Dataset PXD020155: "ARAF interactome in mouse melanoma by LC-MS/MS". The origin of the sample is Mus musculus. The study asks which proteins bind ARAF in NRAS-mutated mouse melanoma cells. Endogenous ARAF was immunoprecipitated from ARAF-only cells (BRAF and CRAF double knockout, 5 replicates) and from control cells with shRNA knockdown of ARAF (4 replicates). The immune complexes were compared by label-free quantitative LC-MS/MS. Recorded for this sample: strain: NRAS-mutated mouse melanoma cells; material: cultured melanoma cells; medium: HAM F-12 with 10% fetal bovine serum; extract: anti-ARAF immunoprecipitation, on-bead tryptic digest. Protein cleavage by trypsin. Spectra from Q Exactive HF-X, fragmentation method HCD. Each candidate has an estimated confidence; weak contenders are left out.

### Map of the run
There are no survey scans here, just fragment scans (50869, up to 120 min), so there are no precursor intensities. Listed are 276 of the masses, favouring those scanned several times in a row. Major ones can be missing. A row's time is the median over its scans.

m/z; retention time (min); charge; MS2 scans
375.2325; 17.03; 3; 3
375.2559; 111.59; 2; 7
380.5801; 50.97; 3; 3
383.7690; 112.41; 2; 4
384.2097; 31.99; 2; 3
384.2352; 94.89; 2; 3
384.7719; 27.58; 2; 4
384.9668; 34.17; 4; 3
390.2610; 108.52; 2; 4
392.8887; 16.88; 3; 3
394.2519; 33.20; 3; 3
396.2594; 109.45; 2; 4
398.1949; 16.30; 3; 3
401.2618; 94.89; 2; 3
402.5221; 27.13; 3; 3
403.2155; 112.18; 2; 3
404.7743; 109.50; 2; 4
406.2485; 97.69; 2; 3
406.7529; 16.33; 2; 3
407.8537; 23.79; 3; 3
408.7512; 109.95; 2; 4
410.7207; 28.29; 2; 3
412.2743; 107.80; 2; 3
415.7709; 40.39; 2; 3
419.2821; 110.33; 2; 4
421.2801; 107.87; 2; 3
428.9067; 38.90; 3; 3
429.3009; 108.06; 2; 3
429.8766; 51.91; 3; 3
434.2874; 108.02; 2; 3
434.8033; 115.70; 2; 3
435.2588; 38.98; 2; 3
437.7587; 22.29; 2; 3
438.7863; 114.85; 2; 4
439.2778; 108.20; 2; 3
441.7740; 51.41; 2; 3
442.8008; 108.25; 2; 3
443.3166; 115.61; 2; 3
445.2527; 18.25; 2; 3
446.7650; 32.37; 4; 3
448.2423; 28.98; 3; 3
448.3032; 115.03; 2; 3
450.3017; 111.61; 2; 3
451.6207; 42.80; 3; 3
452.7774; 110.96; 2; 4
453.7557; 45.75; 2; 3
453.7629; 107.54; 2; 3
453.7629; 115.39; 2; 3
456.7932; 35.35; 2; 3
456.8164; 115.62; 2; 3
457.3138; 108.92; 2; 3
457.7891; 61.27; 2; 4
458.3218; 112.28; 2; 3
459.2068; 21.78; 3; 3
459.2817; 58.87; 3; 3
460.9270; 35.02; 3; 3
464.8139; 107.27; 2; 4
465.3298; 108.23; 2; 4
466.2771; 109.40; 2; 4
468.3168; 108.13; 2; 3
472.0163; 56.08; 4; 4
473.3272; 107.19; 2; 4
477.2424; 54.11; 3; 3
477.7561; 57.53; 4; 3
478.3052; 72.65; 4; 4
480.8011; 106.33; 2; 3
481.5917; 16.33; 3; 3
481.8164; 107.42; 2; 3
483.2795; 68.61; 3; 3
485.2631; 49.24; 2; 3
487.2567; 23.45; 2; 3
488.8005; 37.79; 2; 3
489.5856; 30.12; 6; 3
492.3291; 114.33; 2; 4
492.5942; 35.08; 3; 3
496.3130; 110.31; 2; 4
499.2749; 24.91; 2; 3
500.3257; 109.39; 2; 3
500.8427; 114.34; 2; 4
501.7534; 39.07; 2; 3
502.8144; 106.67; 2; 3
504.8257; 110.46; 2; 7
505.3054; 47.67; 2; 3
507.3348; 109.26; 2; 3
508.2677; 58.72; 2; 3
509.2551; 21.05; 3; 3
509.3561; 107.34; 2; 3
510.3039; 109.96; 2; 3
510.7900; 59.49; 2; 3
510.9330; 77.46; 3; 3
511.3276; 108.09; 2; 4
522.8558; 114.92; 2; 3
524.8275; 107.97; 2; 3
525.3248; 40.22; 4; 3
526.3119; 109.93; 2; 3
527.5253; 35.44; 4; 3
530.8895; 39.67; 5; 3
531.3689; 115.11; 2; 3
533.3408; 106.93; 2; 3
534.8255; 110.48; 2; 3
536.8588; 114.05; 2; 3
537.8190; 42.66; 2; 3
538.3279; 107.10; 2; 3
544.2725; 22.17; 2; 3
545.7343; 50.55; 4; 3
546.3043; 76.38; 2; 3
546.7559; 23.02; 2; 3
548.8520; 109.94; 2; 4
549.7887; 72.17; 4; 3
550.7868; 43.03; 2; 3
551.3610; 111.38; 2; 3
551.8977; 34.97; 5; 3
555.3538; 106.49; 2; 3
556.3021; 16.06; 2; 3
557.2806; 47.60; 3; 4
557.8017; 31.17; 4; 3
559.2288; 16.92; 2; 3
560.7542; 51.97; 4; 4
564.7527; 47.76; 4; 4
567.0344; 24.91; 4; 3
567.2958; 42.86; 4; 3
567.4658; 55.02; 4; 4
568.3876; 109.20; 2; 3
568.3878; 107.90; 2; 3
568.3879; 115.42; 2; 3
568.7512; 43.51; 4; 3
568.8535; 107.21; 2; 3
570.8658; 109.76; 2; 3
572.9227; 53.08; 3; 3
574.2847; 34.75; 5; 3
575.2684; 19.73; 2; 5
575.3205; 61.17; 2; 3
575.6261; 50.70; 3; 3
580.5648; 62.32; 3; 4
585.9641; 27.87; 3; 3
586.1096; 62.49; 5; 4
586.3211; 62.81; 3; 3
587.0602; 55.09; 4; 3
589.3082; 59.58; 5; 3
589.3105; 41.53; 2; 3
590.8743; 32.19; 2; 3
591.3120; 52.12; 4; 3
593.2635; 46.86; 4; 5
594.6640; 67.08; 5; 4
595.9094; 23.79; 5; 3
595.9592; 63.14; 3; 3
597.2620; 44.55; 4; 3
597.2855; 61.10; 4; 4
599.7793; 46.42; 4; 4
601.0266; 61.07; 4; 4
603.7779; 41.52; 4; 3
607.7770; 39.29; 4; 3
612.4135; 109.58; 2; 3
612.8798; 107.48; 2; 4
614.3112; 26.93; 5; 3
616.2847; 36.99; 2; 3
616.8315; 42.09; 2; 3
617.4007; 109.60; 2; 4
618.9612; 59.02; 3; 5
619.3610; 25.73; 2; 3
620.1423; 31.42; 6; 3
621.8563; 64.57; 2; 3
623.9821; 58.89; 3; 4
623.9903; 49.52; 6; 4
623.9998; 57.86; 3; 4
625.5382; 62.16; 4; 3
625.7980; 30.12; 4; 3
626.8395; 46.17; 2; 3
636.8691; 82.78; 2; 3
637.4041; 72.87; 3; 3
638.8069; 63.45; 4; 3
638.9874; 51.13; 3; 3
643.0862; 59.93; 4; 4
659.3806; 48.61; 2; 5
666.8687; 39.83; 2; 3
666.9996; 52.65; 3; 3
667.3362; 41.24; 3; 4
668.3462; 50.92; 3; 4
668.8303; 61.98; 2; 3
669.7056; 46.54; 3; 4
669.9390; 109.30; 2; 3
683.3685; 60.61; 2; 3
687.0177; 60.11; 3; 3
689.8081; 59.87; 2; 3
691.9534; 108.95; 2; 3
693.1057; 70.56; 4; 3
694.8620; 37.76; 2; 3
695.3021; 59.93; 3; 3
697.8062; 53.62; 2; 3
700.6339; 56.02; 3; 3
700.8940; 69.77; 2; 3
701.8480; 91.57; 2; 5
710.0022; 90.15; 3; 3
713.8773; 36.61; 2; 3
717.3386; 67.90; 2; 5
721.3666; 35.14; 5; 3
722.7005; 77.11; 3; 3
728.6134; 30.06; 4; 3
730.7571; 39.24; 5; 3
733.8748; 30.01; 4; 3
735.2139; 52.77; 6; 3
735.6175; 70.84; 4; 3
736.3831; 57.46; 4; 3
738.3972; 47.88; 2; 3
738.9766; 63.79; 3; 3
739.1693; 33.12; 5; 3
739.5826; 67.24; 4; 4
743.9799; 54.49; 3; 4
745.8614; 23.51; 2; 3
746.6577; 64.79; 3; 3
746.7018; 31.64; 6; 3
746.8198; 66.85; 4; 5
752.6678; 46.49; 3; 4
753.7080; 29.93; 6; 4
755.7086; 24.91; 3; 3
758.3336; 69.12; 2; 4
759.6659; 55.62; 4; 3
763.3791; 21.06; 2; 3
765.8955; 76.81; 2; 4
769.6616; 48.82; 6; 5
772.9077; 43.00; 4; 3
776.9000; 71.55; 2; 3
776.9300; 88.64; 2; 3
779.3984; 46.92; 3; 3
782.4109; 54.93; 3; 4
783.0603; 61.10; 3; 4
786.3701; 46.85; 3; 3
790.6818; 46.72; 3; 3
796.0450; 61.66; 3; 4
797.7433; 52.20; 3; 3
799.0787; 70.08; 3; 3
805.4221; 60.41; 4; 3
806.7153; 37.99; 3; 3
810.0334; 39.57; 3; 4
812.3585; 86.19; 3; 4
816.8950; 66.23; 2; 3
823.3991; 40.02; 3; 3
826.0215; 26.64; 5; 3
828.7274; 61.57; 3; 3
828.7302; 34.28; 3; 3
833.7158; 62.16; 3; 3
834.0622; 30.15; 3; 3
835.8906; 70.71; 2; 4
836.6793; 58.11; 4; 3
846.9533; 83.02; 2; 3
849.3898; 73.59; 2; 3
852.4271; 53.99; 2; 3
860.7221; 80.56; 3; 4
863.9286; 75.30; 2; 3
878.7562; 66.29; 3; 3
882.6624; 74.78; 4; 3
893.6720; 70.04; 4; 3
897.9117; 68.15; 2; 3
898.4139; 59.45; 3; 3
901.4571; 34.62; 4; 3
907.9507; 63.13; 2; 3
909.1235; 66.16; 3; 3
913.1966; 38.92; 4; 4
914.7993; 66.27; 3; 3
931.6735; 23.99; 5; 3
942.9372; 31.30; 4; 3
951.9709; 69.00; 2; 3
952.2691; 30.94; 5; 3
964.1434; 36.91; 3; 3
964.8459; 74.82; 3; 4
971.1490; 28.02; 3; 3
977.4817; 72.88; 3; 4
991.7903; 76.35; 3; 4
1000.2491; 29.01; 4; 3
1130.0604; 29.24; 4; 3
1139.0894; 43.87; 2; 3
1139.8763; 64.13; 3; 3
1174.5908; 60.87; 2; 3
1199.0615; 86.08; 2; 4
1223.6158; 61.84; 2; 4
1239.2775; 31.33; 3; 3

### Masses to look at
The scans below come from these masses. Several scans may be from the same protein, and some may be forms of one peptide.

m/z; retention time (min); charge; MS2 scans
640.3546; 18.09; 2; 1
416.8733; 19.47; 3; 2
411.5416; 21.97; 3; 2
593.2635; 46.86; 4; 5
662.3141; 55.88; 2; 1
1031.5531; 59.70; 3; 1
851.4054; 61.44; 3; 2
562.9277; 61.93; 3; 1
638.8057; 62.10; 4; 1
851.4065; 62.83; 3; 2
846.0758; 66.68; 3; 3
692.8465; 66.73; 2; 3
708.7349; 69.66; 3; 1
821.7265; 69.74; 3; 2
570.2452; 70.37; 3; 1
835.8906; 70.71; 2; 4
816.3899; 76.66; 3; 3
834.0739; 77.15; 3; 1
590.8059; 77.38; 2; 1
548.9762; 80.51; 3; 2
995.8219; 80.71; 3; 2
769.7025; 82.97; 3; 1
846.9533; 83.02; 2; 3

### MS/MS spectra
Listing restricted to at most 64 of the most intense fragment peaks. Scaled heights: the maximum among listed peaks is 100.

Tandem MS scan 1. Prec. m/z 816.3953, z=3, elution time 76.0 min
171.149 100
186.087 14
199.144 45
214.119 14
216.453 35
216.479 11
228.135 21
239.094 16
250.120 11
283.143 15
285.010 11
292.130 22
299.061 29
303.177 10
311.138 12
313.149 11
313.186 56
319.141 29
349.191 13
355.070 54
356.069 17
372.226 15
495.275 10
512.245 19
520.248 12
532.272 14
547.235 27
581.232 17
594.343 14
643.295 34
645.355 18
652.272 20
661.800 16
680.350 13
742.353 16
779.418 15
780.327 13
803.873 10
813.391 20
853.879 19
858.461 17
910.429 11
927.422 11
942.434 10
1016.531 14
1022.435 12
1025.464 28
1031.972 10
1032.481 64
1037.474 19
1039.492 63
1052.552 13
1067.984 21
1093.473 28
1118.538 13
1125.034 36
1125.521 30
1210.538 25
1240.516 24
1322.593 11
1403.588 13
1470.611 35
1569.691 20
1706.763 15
Proposed sequence: VVNAPIFHVNSDDPEAVMYVCK
Est. probability: 99%
Competing matches: n/a
Protein: 2-oxoglutarate dehydrogenase complex component E1 (Ogdh, Q60597)
Explained peaks:
  250.120 y2 +CK
  349.191 y3 +V
  512.245 y4 +Y
  643.295 y5 +M
  742.353 y6 +V
  813.391 y7 +A
  942.434 y8 +E
  1039.492 y9 +P
  520.248 y9 2+
  1470.611 y13
  1569.691 y14 +V
  1706.763 y15 +H
  853.879 y15 2+
  927.422 y16 2+ +F
  1032.481 y18 2+ +PI
  1067.984 y19 2+ +A
  1125.034 y20 2+ +N
  199.144 b2 +VV
  313.186 b3 +N
  171.149 a2
  186.087 int. NA
  214.119 int. VN

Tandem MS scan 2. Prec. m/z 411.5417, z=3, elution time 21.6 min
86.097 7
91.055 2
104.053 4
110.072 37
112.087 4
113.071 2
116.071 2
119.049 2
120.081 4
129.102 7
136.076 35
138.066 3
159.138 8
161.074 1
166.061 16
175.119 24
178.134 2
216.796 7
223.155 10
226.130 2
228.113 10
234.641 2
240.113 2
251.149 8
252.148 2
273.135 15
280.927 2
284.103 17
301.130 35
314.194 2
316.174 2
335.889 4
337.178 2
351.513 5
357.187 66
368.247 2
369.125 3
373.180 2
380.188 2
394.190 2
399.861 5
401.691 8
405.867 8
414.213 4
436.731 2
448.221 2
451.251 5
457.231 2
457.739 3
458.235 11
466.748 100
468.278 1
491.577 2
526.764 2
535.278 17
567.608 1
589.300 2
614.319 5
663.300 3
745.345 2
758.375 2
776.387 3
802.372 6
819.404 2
Proposed sequence: YHLGMYHRR
Est. probability: 99%
Competing matches: n/a
Protein: 2-oxoglutarate dehydrogenase complex component E1 (Ogdh, Q60597)
Explained peaks:
  175.119 y1 +R
  468.278 y3 +HR
  234.641 y3 2+
  316.174 y4 2+ +Y
  819.404 y6 +GM
  466.748 y7 2+ +L
  535.278 y8 2+ +H
  357.187 y8 3+
  301.130 b2 +YH
  414.213 b3 +L
  314.194 y2-NH3
  451.251 y3-NH3
  226.130 y3-NH3 2+
  614.319 y4-NH3
  373.180 y5-NH3 2+
  802.372 y6-NH3
  401.691 y6-NH3 2+
  458.235 y7-NH3 2+
  526.764 y8-NH3 2+
  273.135 a2
  405.867 precursor-NH3 3+
  223.155 int. HL-CO
  251.149 int. HL
  457.231 int. YHR
  86.097 Imm-L/I
  104.053 Imm-M
  110.072 Imm-H
  112.087 Imm-R-NH3
  136.076 Imm-Y

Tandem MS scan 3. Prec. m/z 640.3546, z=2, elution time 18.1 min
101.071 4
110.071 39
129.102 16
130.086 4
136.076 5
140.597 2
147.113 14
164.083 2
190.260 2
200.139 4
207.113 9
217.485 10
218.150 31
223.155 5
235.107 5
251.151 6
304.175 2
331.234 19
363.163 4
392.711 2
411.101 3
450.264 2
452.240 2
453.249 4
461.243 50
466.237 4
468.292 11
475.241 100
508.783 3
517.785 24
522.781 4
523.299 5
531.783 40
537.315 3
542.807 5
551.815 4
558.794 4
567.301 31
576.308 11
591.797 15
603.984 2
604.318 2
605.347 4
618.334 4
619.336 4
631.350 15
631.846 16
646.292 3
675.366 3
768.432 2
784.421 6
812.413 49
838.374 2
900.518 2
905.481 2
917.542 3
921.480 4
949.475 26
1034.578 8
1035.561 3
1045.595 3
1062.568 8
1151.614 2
Proposed sequence: AYQVRGHHIAK
Est. probability: 99%
Competing matches: n/a
Protein: a variant or close relative of 2-oxoglutarate dehydrogenase complex component E1 (Ogdh, Q60597)
Explained peaks:
  147.113 y1 +K
  218.150 y2 +A
  331.234 y3 +I
  468.292 y4 +H
  605.347 y5 +H
  917.542 y8 +VRG
  1045.595 y9 +Q
  523.299 y9 2+
  235.107 b2 +AY
  363.163 b3 +Q
  618.334 b5 +VR
  812.413 b7 +GH
  949.475 b8 +H
  475.241 b8 2+
  1062.568 b9 +I
  531.783 b9 2+
  567.301 b10 2+ +A
  129.102 y1-H2O
  130.086 y1-NH3
  200.139 y2-H2O
  900.518 y8-NH3
  466.237 b8-H2O 2+
  522.781 b9-H2O 2+
  558.794 b10-NH3 2+
  207.113 a2
  784.421 a7
  921.480 a8
  631.350 precursor-H2O 2+
  631.846 precursor-NH3 2+
  223.155 int. HI-CO
  251.151 int. HI
  101.071 Imm-Q
  110.071 Imm-H
  136.076 Imm-Y

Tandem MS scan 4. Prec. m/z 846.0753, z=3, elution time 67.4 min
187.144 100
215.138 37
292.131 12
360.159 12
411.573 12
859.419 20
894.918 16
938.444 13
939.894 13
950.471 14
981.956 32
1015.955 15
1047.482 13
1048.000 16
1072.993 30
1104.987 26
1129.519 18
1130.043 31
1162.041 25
Proposed sequence: TIIDMSSANGVDYVIMGM[Oxidation]PHRGR
Est. probability: 45%
Competing matches: TIIDMSSANGVDYVIM[Oxidation]GMPHRGR (prob. 45%)
Protein: 2-oxoglutarate dehydrogenase complex component E1 (Ogdh, Q60597)
Explained peaks (top candidate):
  859.419 y15 2+
  894.918 y16 2+ +A
  938.444 y17 2+ +S
  981.956 y18 2+ +S
  1047.482 y19 2+ +M
  1104.987 y20 2+ +D
  215.138 b2 +TI
  1072.993 y20-CH4SO 2+
  187.144 a2
  360.159 int. IDM

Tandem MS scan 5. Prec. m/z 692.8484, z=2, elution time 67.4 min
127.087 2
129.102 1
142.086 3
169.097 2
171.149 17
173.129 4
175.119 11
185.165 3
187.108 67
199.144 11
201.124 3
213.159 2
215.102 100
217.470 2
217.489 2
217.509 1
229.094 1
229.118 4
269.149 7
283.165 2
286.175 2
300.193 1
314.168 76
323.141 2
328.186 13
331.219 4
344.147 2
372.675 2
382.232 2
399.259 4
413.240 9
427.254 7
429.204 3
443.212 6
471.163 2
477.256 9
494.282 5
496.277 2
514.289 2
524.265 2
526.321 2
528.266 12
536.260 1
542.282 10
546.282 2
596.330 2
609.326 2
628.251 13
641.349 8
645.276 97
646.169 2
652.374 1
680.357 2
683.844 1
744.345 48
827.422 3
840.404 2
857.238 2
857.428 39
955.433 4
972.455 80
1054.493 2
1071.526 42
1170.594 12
Proposed sequence: DVVVDLVC[Trioxidation]YRR
Est. probability: 90%
Competing matches: n/a
Protein: 2-oxoglutarate dehydrogenase complex component E1 (Ogdh, Q60597)
Explained peaks:
  175.119 y1 +R
  331.219 y2 +R
  494.282 y3 +Y
  645.276 y4 +C[Trioxidation]
  744.345 y5 +V
  372.675 y5 2+
  857.428 y6 +L
  972.455 y7 +D
  1071.526 y8 +V
  536.260 y8 2+
  1170.594 y9 +V
  215.102 b2 +DV
  314.168 b3 +V
  413.240 b4 +V
  528.266 b5 +D
  641.349 b6 +L
  477.256 y3-NH3
  628.251 y4-NH3
  840.404 y6-NH3
  955.433 y7-NH3
  187.108 a2
  286.175 a3
  683.844 precursor-H2O 2+
  171.149 int. VV-CO
  185.165 int. LV-CO
  199.144 int. VV
  201.124 int. DL-CO
  213.159 int. LV
  229.118 int. DL
  328.186 int. VDL
  427.254 int. VVDL
  471.163 int. C[Trioxidation]YR

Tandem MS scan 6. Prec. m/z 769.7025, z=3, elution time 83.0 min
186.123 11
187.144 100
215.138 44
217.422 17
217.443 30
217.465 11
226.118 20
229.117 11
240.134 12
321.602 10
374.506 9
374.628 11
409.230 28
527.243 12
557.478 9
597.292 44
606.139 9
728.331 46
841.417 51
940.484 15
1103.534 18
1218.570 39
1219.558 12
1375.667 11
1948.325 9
Proposed sequence: TIIDMSSANGVDYVIMGMPHR
Est. probability: 90%
Competing matches: n/a
Protein: 2-oxoglutarate dehydrogenase complex component E1 (Ogdh, Q60597)
Explained peaks:
  409.230 y3 +PHR
  597.292 y5 +GM
  728.331 y6 +M
  841.417 y7 +I
  940.484 y8 +V
  1218.570 y10 +DY
  215.138 b2 +TI
  187.144 a2
  229.117 int. ID

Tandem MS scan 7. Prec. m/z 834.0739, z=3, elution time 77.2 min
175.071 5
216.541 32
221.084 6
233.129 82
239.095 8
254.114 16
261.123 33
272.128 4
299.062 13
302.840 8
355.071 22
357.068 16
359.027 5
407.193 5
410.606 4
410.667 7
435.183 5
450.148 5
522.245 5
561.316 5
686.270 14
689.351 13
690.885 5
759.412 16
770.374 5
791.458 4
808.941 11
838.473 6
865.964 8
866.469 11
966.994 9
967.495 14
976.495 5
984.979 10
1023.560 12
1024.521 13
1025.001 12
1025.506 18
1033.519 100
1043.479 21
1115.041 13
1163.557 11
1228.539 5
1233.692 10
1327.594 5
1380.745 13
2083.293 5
Proposed sequence: SSPYPTDVARVVNAPIFHVNSDD
Est. probability: 90%
Competing matches: n/a
Protein: 2-oxoglutarate dehydrogenase complex component E1 (Ogdh, Q60597)
Explained peaks:
  450.148 y4
  686.270 y6 +HV
  1043.479 y9 +PIF
  522.245 y9 2+
  1228.539 y11 +NA
  984.979 y18 2+
  1033.519 y19 2+ +P
  1115.041 y20 2+ +Y
  1163.557 y21 2+ +P
  175.071 b2 +SS
  272.128 b3 +P
  435.183 b4 +Y
  976.495 b18 2+
  1024.521 y19-H2O 2+
  1025.001 y19-NH3 2+
  254.114 b3-H2O
  967.495 b18-H2O 2+
  407.193 a4
  1025.506 y19-NH3 2+ isotope

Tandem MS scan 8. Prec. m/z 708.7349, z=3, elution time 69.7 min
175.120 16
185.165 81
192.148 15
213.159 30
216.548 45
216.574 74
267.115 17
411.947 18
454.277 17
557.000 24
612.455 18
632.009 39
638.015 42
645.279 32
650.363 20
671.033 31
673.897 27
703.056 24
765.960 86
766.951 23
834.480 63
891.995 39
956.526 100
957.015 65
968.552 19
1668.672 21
Proposed sequence: LVEDHLAVQSLIRAYQIR
Est. probability: 90%
Competing matches: n/a
Protein: 2-oxoglutarate dehydrogenase complex component E1 (Ogdh, Q60597)
Explained peaks:
  175.120 y1 +R
  650.363 y5
  673.897 y11 2+
  765.960 y13 2+ +LA
  834.480 y14 2+ +H
  891.995 y15 2+ +D
  956.526 y16 2+ +E
  638.015 y16 3+
  213.159 b2 +LV
  185.165 a2
  703.056 precursor-NH3 3+

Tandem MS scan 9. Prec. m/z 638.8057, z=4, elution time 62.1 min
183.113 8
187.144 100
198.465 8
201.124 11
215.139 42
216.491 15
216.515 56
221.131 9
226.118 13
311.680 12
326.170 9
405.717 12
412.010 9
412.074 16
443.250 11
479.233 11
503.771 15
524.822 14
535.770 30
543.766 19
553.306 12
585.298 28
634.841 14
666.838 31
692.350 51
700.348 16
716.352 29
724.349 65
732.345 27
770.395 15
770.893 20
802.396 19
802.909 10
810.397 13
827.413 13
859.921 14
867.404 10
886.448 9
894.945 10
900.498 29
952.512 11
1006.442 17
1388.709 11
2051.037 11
Proposed sequence: TIIDM[Oxidation]SSANGVDYVIM[Oxidation]GMPHRGR
Est. probability: 85%
Competing matches: TIIDM[Oxidation]SSANGVDYVIMGM[Oxidation]PHRGR (prob. 15%)
Protein: 2-oxoglutarate dehydrogenase complex component E1 (Ogdh, Q60597)
Explained peaks (top candidate):
  311.680 y5 2+
  405.717 y7 2+ +GM
  479.233 y8 2+ +M[Oxidation]
  535.770 y9 2+ +I
  585.298 y10 2+ +V
  666.838 y11 2+ +Y
  724.349 y12 2+ +D
  802.396 y14 2+ +GV
  894.945 y16 2+ +AN
  215.139 b2 +TI
  443.250 b4 +ID
  1006.442 b10
  503.771 y9-CH4SO 2+
  553.306 y10-CH4SO 2+
  634.841 y11-CH4SO 2+
  692.350 y12-CH4SO 2+
  770.395 y14-CH4SO 2+
  700.348 b7-CH4SO
  187.144 a2
  770.893 y14-CH4SO 2+ isotope

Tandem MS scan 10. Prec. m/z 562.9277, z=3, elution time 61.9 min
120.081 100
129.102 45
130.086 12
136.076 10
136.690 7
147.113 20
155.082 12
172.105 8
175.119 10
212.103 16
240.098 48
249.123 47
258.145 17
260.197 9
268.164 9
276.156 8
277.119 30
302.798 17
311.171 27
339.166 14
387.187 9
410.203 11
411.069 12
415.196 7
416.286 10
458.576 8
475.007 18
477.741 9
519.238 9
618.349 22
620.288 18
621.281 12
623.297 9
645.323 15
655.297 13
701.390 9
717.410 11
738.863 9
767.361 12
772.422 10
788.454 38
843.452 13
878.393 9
Proposed sequence: FETPGIM[Oxidation]QFTNEEK
Est. probability: 99%
Competing matches: n/a
Protein: 2-oxoglutarate dehydrogenase complex component E1 (Ogdh, Q60597)
Explained peaks:
  147.113 y1 +K
  276.156 y2 +E
  519.238 y4 +NE
  620.288 y5 +T
  767.361 y6 +F
  277.119 b2 +FE
  645.323 b6
  129.102 y1-H2O
  130.086 y1-NH3
  258.145 y2-H2O
  387.187 y3-H2O
  878.393 y7-NH3
  249.123 a2
  155.082 int. PG
  268.164 int. PGI
  120.081 Imm-F

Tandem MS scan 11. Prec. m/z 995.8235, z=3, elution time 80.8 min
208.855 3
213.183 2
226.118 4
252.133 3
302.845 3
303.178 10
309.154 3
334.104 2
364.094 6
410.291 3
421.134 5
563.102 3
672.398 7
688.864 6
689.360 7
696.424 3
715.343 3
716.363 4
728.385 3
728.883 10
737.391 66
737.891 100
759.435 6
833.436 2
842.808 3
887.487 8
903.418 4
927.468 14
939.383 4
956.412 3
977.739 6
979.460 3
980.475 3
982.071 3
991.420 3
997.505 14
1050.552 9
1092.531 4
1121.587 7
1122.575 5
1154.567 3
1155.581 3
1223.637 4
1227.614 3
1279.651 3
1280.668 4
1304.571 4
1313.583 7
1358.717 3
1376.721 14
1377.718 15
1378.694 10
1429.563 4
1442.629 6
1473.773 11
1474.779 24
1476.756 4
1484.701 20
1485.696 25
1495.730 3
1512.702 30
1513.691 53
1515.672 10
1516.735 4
Proposed sequence: SW[Dioxidation]DIFFRNTNAGAPPGTAYQSPLSLSR
Est. probability: 40%
Competing matches: n/a
Protein: 2-oxoglutarate dehydrogenase complex component E1 (Ogdh, Q60597), if the peptide is right
Explained peaks:
  672.398 y6
  759.435 y7 +S
  887.487 y8 +Q
  1050.552 y9 +Y
  1121.587 y10 +A
  1279.651 y12 +GT
  1376.721 y13 +P
  688.864 y13 2+
  1473.773 y14 +P
  737.391 y14 2+
  421.134 b3 +SW[Dioxidation]D
  1313.583 b10
  1512.702 b13 +AGA
  1358.717 y13-H2O
  728.385 y14-H2O 2+
  728.883 y14-NH3 2+
  226.118 int. GAP
  252.133 int. PPG
  689.360 y13 2+ isotope
  737.891 y14 2+ isotope
  1377.718 y13 isotope

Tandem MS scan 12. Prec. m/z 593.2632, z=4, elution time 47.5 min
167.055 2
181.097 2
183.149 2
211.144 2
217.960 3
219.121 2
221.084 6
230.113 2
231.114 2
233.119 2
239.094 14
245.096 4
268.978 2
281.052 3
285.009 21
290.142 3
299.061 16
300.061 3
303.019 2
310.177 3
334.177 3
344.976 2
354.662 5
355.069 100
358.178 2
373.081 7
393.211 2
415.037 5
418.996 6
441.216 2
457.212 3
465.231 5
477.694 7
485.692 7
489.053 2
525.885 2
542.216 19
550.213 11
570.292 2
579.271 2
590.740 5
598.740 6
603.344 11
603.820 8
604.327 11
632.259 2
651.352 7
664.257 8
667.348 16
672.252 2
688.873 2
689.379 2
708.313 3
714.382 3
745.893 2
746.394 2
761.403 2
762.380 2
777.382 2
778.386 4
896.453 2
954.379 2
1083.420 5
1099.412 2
Proposed sequence: RNGHNEMDEPM[Oxidation]FTQPLM[Oxidation]YK
Est. probability: 95%
Competing matches: n/a
Protein: 2-oxoglutarate dehydrogenase complex component E1 (Ogdh, Q60597)
Explained peaks:
  310.177 y2 +YK
  457.212 y3 +M[Oxidation]
  570.292 y4 +L
  667.348 y5 +P
  334.177 y5 2+
  896.453 y7 +TQ
  465.231 b4
  233.119 b4 2+
  579.271 b5 +N
  290.142 b5 2+
  708.313 b6 +E
  354.662 b6 2+
  954.379 b8 +MD
  477.694 b8 2+
  1083.420 b9 +E
  542.216 b9 2+
  590.740 b10 2+ +P
  664.257 b11 2+ +M[Oxidation]
  525.885 b13 3+ +FT
  393.211 y3-CH4SO
  603.344 y5-CH4SO
  778.386 y6-NH3
  358.178 int. PLM[Oxidation]

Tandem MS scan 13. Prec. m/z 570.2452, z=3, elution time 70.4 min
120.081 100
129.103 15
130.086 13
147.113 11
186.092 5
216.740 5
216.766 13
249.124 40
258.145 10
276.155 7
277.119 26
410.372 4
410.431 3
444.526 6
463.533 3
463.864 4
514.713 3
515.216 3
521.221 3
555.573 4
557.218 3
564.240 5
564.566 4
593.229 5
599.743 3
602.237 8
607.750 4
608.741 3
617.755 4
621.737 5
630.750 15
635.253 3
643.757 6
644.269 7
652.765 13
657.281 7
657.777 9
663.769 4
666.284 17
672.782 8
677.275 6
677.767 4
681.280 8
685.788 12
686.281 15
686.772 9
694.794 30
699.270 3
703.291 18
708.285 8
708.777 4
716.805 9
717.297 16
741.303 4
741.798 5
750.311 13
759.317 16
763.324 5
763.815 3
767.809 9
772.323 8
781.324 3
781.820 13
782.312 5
Proposed sequence: FETPGIMQFTNEEK, carrying a calcium ion in place of two protons (+37.947 Da) at an undetermined site
Est. probability: 40%
Competing matches: n/a
Protein: 2-oxoglutarate dehydrogenase complex component E1 (Ogdh, Q60597), if the peptide is right
Explained peaks:
  147.113 y1 +K
  276.155 y2 +E
  617.755 y10 2+
  666.284 y11 2+ +P
  444.526 y11 3+
  716.805 y12 2+ +T
  781.324 y13 2+ +E
  521.221 y13 3+
  277.119 b2 +FE
  129.103 y1-H2O
  130.086 y1-NH3
  258.145 y2-H2O
  657.281 y11-H2O 2+
  657.777 y11-NH3 2+
  772.323 y13-H2O 2+
  249.124 a2
  564.240 precursor-H2O 3+
  564.566 precursor-NH3 3+
  120.081 Imm-F

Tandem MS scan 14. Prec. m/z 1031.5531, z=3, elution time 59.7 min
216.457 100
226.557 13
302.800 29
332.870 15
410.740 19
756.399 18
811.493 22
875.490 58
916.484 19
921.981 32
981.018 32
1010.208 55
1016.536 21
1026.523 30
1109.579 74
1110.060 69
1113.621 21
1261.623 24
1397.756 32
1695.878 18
Proposed sequence: VTDRNITLSLVANPSHLEAADPVVM[Oxidation]GKTK
Est. probability: 90%
Competing matches: n/a
Protein: 2-oxoglutarate dehydrogenase complex component E1 (Ogdh, Q60597)
Explained peaks:
  875.490 y8
  1261.623 y12
  756.399 y14 2+ +HL
  1695.878 y16 +PS
  1113.621 b10
  1397.756 b13 +VAN
  916.484 b17 2+
  981.018 b18 2+ +E
  1016.536 b19 2+ +A
  1109.579 b21 2+ +AD
  811.493 y8-CH4SO
  1010.208 precursor-CH4SO 3+

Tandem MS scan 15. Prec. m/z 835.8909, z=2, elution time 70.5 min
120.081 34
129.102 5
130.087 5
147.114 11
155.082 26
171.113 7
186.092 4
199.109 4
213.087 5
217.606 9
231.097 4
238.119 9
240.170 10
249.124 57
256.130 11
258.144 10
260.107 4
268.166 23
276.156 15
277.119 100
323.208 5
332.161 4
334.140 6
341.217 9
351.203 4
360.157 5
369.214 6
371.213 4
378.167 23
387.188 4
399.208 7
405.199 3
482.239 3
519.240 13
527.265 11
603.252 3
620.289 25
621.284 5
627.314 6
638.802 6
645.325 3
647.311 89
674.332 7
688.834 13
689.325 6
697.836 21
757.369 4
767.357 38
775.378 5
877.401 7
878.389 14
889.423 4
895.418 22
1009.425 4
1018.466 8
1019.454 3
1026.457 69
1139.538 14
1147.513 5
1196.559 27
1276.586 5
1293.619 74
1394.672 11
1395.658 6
Relative to scan 10, this peptide measures about 15.99 Da lighter. The peaks in common include scan 10's b2, b6, y1, y2, y4, y5 and y6.
Proposed sequence: FETPGIMQFTNEEK
Est. probability: 99%
Competing matches: n/a
Protein: 2-oxoglutarate dehydrogenase complex component E1 (Ogdh, Q60597)
Explained peaks:
  147.114 y1 +K
  276.156 y2 +E
  405.199 y3 +E
  519.240 y4 +N
  620.289 y5 +T
  767.357 y6 +F
  895.418 y7 +Q
  1026.457 y8 +M
  1139.538 y9 +I
  1196.559 y10 +G
  1293.619 y11 +P
  647.311 y11 2+
  1394.672 y12 +T
  697.836 y12 2+
  277.119 b2 +FE
  378.167 b3 +T
  645.325 b6 +PGI
  129.102 y1-H2O
  130.087 y1-NH3
  258.144 y2-H2O
  387.188 y3-H2O
  877.401 y7-H2O
  878.389 y7-NH3
  1009.425 y8-NH3
  1276.586 y11-NH3
  638.802 y11-NH3 2+
  688.834 y12-H2O 2+
  689.325 y12-NH3 2+
  360.157 b3-H2O
  627.314 b6-H2O
  249.124 a2
  155.082 int. PG
  171.113 int. GI
  199.109 int. TP
  213.087 int. ET-H2O
  231.097 int. ET
  238.119 int. TPG-H2O
  256.130 int. TPG
  260.107 int. MQ
  268.166 int. PGI
  369.214 int. TPGI
  399.208 int. PGIM
  527.265 int. PGIMQ
  674.332 int. PGIMQF
  120.081 Imm-F

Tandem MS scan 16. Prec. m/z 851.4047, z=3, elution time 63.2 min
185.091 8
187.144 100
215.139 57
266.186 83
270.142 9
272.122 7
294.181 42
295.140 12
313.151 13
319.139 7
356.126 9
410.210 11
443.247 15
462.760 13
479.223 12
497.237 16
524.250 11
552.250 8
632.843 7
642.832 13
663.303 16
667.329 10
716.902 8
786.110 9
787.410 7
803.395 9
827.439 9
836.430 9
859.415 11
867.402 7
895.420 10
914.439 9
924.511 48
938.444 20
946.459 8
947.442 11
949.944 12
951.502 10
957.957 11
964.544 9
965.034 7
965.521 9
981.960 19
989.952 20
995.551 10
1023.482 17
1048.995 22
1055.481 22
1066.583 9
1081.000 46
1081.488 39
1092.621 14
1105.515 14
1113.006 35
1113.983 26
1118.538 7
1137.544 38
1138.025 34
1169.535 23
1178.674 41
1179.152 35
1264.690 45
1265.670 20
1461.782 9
Proposed sequence: TIIDM[Oxidation]SSANGVDYVIMGM[Oxidation]PHRGR
Est. probability: 45%
Competing matches: TIIDM[Oxidation]SSANGVDYVIM[Oxidation]GMPHRGR (prob. 40%)
Protein: 2-oxoglutarate dehydrogenase complex component E1 (Ogdh, Q60597)
Explained peaks (top candidate):
  479.223 y8 2+
  859.415 y15 2+
  938.444 y17 2+ +SA
  981.960 y18 2+ +S
  1055.481 y19 2+ +M[Oxidation]
  1113.006 y20 2+ +D
  1169.535 y21 2+ +I
  215.139 b2 +TI
  443.247 b4 +ID
  1105.515 b11
  1023.482 y19-CH4SO 2+
  1081.000 y20-CH4SO 2+
  1137.544 y21-CH4SO 2+
  187.144 a2
  272.122 int. GVD

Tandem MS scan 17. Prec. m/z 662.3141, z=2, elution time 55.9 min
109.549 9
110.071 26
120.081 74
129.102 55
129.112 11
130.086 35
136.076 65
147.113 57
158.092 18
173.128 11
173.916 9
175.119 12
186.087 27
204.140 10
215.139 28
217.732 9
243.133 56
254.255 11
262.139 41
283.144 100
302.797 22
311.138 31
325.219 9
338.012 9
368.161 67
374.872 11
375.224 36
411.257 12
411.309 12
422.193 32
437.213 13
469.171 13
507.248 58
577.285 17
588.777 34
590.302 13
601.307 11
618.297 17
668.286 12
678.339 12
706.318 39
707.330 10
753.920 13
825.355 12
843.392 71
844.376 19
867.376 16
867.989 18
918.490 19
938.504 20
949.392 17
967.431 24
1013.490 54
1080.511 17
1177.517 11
Proposed sequence: FYGLHESDLDK
Est. probability: 99%
Competing matches: n/a
Protein: 2-oxoglutarate dehydrogenase complex component E1 (Ogdh, Q60597)
Explained peaks:
  147.113 y1 +K
  262.139 y2 +D
  375.224 y3 +L
  577.285 y5 +SD
  706.318 y6 +E
  843.392 y7 +H
  422.193 y7 2+
  1013.490 y9 +GL
  507.248 y9 2+
  588.777 y10 2+ +Y
  311.138 b2 +FY
  368.161 b3 +G
  618.297 b5 +LH
  949.392 b8 +ESD
  1177.517 b10 +LD
  129.102 y1-H2O
  130.086 y1-NH3
  283.144 a2
  437.213 int. GLHE
  110.071 Imm-H
  120.081 Imm-F
  136.076 Imm-Y

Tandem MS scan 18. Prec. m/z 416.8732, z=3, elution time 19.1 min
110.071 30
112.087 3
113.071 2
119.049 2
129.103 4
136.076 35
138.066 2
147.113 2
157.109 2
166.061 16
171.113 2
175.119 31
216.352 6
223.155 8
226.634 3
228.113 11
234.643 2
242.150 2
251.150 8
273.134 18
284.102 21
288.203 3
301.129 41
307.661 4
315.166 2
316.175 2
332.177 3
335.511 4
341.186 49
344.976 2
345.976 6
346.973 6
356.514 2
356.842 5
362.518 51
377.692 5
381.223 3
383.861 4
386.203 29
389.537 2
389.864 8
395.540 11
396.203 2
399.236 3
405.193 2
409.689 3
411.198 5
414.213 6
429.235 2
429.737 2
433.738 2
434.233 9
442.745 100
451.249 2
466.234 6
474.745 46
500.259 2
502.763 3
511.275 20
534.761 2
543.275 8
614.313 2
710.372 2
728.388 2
Compared with scan 2, this peptide measures about 15.99 Da heavier. The peaks in common include scan 2's b2, b3, y1, y3 2+ and y4 2+. Moved by the same mass, divided by the ion's charge: scan 2's y7 2+ to 474.745, y8 2+ to 543.275, y8 3+ to 362.518.
Proposed sequence: YHLGM[Oxidation]YHRR
Est. probability: 99%
Competing matches: n/a
Protein: 2-oxoglutarate dehydrogenase complex component E1 (Ogdh, Q60597)
Explained peaks:
  175.119 y1 +R
  234.643 y3 2+ +HR
  316.175 y4 2+ +Y
  474.745 y7 2+ +LGM[Oxidation]
  543.275 y8 2+ +H
  362.518 y8 3+
  301.129 b2 +YH
  414.213 b3 +L
  157.109 y1-H2O
  451.249 y3-NH3
  614.313 y4-NH3
  307.661 y4-NH3 2+
  409.689 y6-NH3 2+
  442.745 y7-CH4SO 2+
  466.234 y7-NH3 2+
  511.275 y8-CH4SO 2+
  534.761 y8-NH3 2+
  396.203 b3-H2O
  273.134 a2
  395.540 precursor-CH4SO 3+
  411.198 precursor-NH3 3+
  110.071 Imm-H
  112.087 Imm-R-NH3
  136.076 Imm-Y

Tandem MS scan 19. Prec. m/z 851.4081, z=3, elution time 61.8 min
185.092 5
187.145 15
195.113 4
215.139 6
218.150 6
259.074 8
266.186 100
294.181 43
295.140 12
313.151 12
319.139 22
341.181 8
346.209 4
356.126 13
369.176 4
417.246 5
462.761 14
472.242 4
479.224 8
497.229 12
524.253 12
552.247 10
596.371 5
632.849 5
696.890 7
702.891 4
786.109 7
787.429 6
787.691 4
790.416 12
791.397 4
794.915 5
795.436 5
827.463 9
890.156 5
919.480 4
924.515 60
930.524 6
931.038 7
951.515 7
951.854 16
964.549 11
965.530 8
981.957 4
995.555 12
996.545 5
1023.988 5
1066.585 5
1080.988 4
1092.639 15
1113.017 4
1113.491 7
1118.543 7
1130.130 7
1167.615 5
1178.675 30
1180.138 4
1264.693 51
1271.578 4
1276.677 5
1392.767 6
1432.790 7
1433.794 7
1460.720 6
Proposed sequence: TIIDM[Oxidation]SSANGVDYVIMGM[Oxidation]PHRGR
Est. probability: 30%
Competing matches: TIIDM[Oxidation]SSANGVDYVIM[Oxidation]GMPHRGR (prob. 30%)
Protein: 2-oxoglutarate dehydrogenase complex component E1 (Ogdh, Q60597), if the peptide is right
Explained peaks (top candidate):
  479.224 y8 2+
  981.957 y18 2+
  1113.017 y20 2+ +DM[Oxidation]
  215.139 b2 +TI
  187.145 a2

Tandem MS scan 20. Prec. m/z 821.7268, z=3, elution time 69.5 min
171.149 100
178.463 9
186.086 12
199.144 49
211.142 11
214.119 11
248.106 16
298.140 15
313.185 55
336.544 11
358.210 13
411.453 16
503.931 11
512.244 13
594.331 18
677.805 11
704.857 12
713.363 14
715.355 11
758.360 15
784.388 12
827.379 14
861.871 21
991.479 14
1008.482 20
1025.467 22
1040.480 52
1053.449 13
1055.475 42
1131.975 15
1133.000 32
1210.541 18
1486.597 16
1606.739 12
Compared with scan 1, this peptide measures about 15.99 Da heavier. Recurring here: scan 1's b2, b3 and y4. Moved by the same mass, divided by the ion's charge: scan 1's y6 to 758.360, y9 to 1055.475, y13 to 1486.597, y15 2+ to 861.871, y18 2+ to 1040.480.
Proposed sequence: VVNAPIFHVNSDDPEAVM[Oxidation]YVCK
Est. probability: 90%
Competing matches: n/a
Protein: 2-oxoglutarate dehydrogenase complex component E1 (Ogdh, Q60597)
Explained peaks:
  512.244 y4
  758.360 y6 +VM[Oxidation]
  1055.475 y9 +PEA
  1486.597 y13
  861.871 y15 2+ +HV
  1040.480 y18 2+ +PIF
  1133.000 y20 2+ +NA
  199.144 b2 +VV
  313.185 b3 +N
  704.857 b13 2+
  991.479 y9-CH4SO
  171.149 a2
  186.086 int. NA
  211.142 int. PI
  214.119 int. VN
  298.140 int. PEA
  358.210 int. PIF

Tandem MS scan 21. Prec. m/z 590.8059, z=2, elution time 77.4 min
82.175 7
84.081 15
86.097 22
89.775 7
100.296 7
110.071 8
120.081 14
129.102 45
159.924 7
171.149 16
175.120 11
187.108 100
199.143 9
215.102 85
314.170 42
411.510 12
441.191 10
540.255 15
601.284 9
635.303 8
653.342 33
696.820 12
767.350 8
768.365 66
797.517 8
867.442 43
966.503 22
Against scan 5, the neutral mass is about 204.09 Da lighter. Recurring here: that scan's b2, b3 and y1. Moved by the same mass: that scan's y4 to 441.191 (y3 here), y5 to 540.255 (y4 here), y6 to 653.342 (y5 here), y7 to 768.365 (y6 here), y8 to 867.442 (y7 here).
Proposed sequence: DVVVDLVCYR
Est. probability: 99%
Competing matches: n/a
Protein: 2-oxoglutarate dehydrogenase complex component E1 (Ogdh, Q60597)
Explained peaks:
  175.120 y1 +R
  441.191 y3 +CY
  540.255 y4 +V
  653.342 y5 +L
  768.365 y6 +D
  867.442 y7 +V
  966.503 y8 +V
  215.102 b2 +DV
  314.170 b3 +V
  187.108 a2
  171.149 int. VV-CO
  199.143 int. VV
  86.097 Imm-L/I

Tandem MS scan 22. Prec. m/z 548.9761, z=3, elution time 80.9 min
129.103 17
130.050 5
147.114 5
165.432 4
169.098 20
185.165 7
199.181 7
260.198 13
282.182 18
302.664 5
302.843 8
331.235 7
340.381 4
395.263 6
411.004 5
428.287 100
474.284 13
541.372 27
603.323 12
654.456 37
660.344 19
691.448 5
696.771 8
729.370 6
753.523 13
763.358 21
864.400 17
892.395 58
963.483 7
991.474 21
Proposed sequence: RFGLEGCEVLIPALK
Est. probability: 99%
Competing matches: n/a
Protein: 2-oxoglutarate dehydrogenase complex component E1 (Ogdh, Q60597)
Explained peaks:
  147.114 y1 +K
  260.198 y2 +L
  331.235 y3 +A
  428.287 y4 +P
  541.372 y5 +I
  654.456 y6 +L
  753.523 y7 +V
  474.284 b4
  603.323 b5 +E
  660.344 b6 +G
  763.358 b7 +C
  892.395 b8 +E
  991.474 b9 +V
  129.103 y1-H2O
  864.400 a8
  169.098 int. PA
  282.182 int. IPA
  395.263 int. LIPA

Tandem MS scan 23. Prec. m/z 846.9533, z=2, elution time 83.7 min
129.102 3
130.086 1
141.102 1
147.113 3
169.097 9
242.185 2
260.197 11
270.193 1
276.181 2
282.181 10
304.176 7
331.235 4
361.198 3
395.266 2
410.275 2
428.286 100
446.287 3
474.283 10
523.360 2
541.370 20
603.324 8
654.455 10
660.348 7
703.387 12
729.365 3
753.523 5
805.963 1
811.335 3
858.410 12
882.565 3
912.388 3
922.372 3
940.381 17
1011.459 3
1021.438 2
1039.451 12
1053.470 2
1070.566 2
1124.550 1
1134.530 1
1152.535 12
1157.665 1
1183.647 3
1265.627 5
Against scan 22, the neutral mass is about 47.99 Da heavier. Recurring here: that scan's b6, y1, y2, y3, y4, y5, y6 and y7. Moved by the same mass: that scan's b7 to 811.335, b8 to 940.381, b9 to 1039.451.
Proposed sequence: RFGLEGC[Trioxidation]EVLIPALK
Est. probability: 90%
Competing matches: n/a
Protein: 2-oxoglutarate dehydrogenase complex component E1 (Ogdh, Q60597)
Explained peaks:
  147.113 y1 +K
  260.197 y2 +L
  331.235 y3 +A
  428.286 y4 +P
  541.370 y5 +I
  654.455 y6 +L
  753.523 y7 +V
  882.565 y8 +E
  304.176 b2 +RF
  361.198 b3 +G
  474.283 b4 +L
  603.324 b5 +E
  660.348 b6 +G
  811.335 b7 +C[Trioxidation]
  940.381 b8 +E
  1039.451 b9 +V
  1152.535 b10 +L
  1265.627 b11 +I
  129.102 y1-H2O
  130.086 y1-NH3
  242.185 y2-H2O
  410.275 y4-H2O
  922.372 b8-H2O
  1021.438 b9-H2O
  1134.530 b10-H2O
  276.181 a2
  446.287 a4
  912.388 a8
  1011.459 a9
  141.102 int. PA-CO
  169.097 int. PA
  282.181 int. IPA
  395.266 int. LIPA

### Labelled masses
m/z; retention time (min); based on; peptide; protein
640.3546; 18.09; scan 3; AYQVRGHHIAK; a variant or close relative of Ogdh
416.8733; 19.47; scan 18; YHLGM[Oxidation]YHRR; Ogdh
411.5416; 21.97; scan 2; YHLGMYHRR; Ogdh
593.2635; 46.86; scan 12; RNGHNEMDEPM[Oxidation]FTQPLM[Oxidation]YK; Ogdh
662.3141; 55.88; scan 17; FYGLHESDLDK; Ogdh
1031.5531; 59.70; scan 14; VTDRNITLSLVANPSHLEAADPVVM[Oxidation]GKTK; Ogdh
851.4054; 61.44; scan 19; TIIDM[Oxidation]SSANGVDYVIMGM[Oxidation]PHRGR (only a guess); Ogdh, if the peptide is right
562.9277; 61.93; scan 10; FETPGIM[Oxidation]QFTNEEK; Ogdh
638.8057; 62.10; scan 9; TIIDM[Oxidation]SSANGVDYVIM[Oxidation]GMPHRGR (site uncertain); Ogdh
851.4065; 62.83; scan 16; TIIDM[Oxidation]SSANGVDYVIMGM[Oxidation]PHRGR (site uncertain); Ogdh
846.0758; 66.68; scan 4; TIIDMSSANGVDYVIMGM[Oxidation]PHRGR (site uncertain); Ogdh
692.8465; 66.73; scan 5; DVVVDLVC[Trioxidation]YRR; Ogdh
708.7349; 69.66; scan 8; LVEDHLAVQSLIRAYQIR; Ogdh
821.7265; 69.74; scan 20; VVNAPIFHVNSDDPEAVM[Oxidation]YVCK; Ogdh
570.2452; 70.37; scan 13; FETPGIMQFTNEEK + a calcium ion in place of two protons (+37.947 Da) (site open) (only a guess); Ogdh, if the peptide is right
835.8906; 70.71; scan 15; FETPGIMQFTNEEK; Ogdh
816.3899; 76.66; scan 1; VVNAPIFHVNSDDPEAVMYVCK; Ogdh
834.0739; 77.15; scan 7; SSPYPTDVARVVNAPIFHVNSDD; Ogdh
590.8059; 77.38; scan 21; DVVVDLVCYR; Ogdh
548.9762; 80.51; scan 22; RFGLEGCEVLIPALK; Ogdh
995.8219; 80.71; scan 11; SW[Dioxidation]DIFFRNTNAGAPPGTAYQSPLSLSR (only a guess); Ogdh, if the peptide is right
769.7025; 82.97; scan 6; TIIDMSSANGVDYVIMGMPHR; Ogdh
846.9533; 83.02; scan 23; RFGLEGC[Trioxidation]EVLIPALK; Ogdh

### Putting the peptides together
- Scans 1, 2, 3, 4, 5, 6, 7, 8, 9, 10, 12, 14, 15, 16, 17, 18, 20, 21, 22 and 23: 14 peptides of 2-oxoglutarate dehydrogenase complex component E1 (Ogdh, Q60597) or of its close relatives. Scans 11, 13 and 19 may belong here too.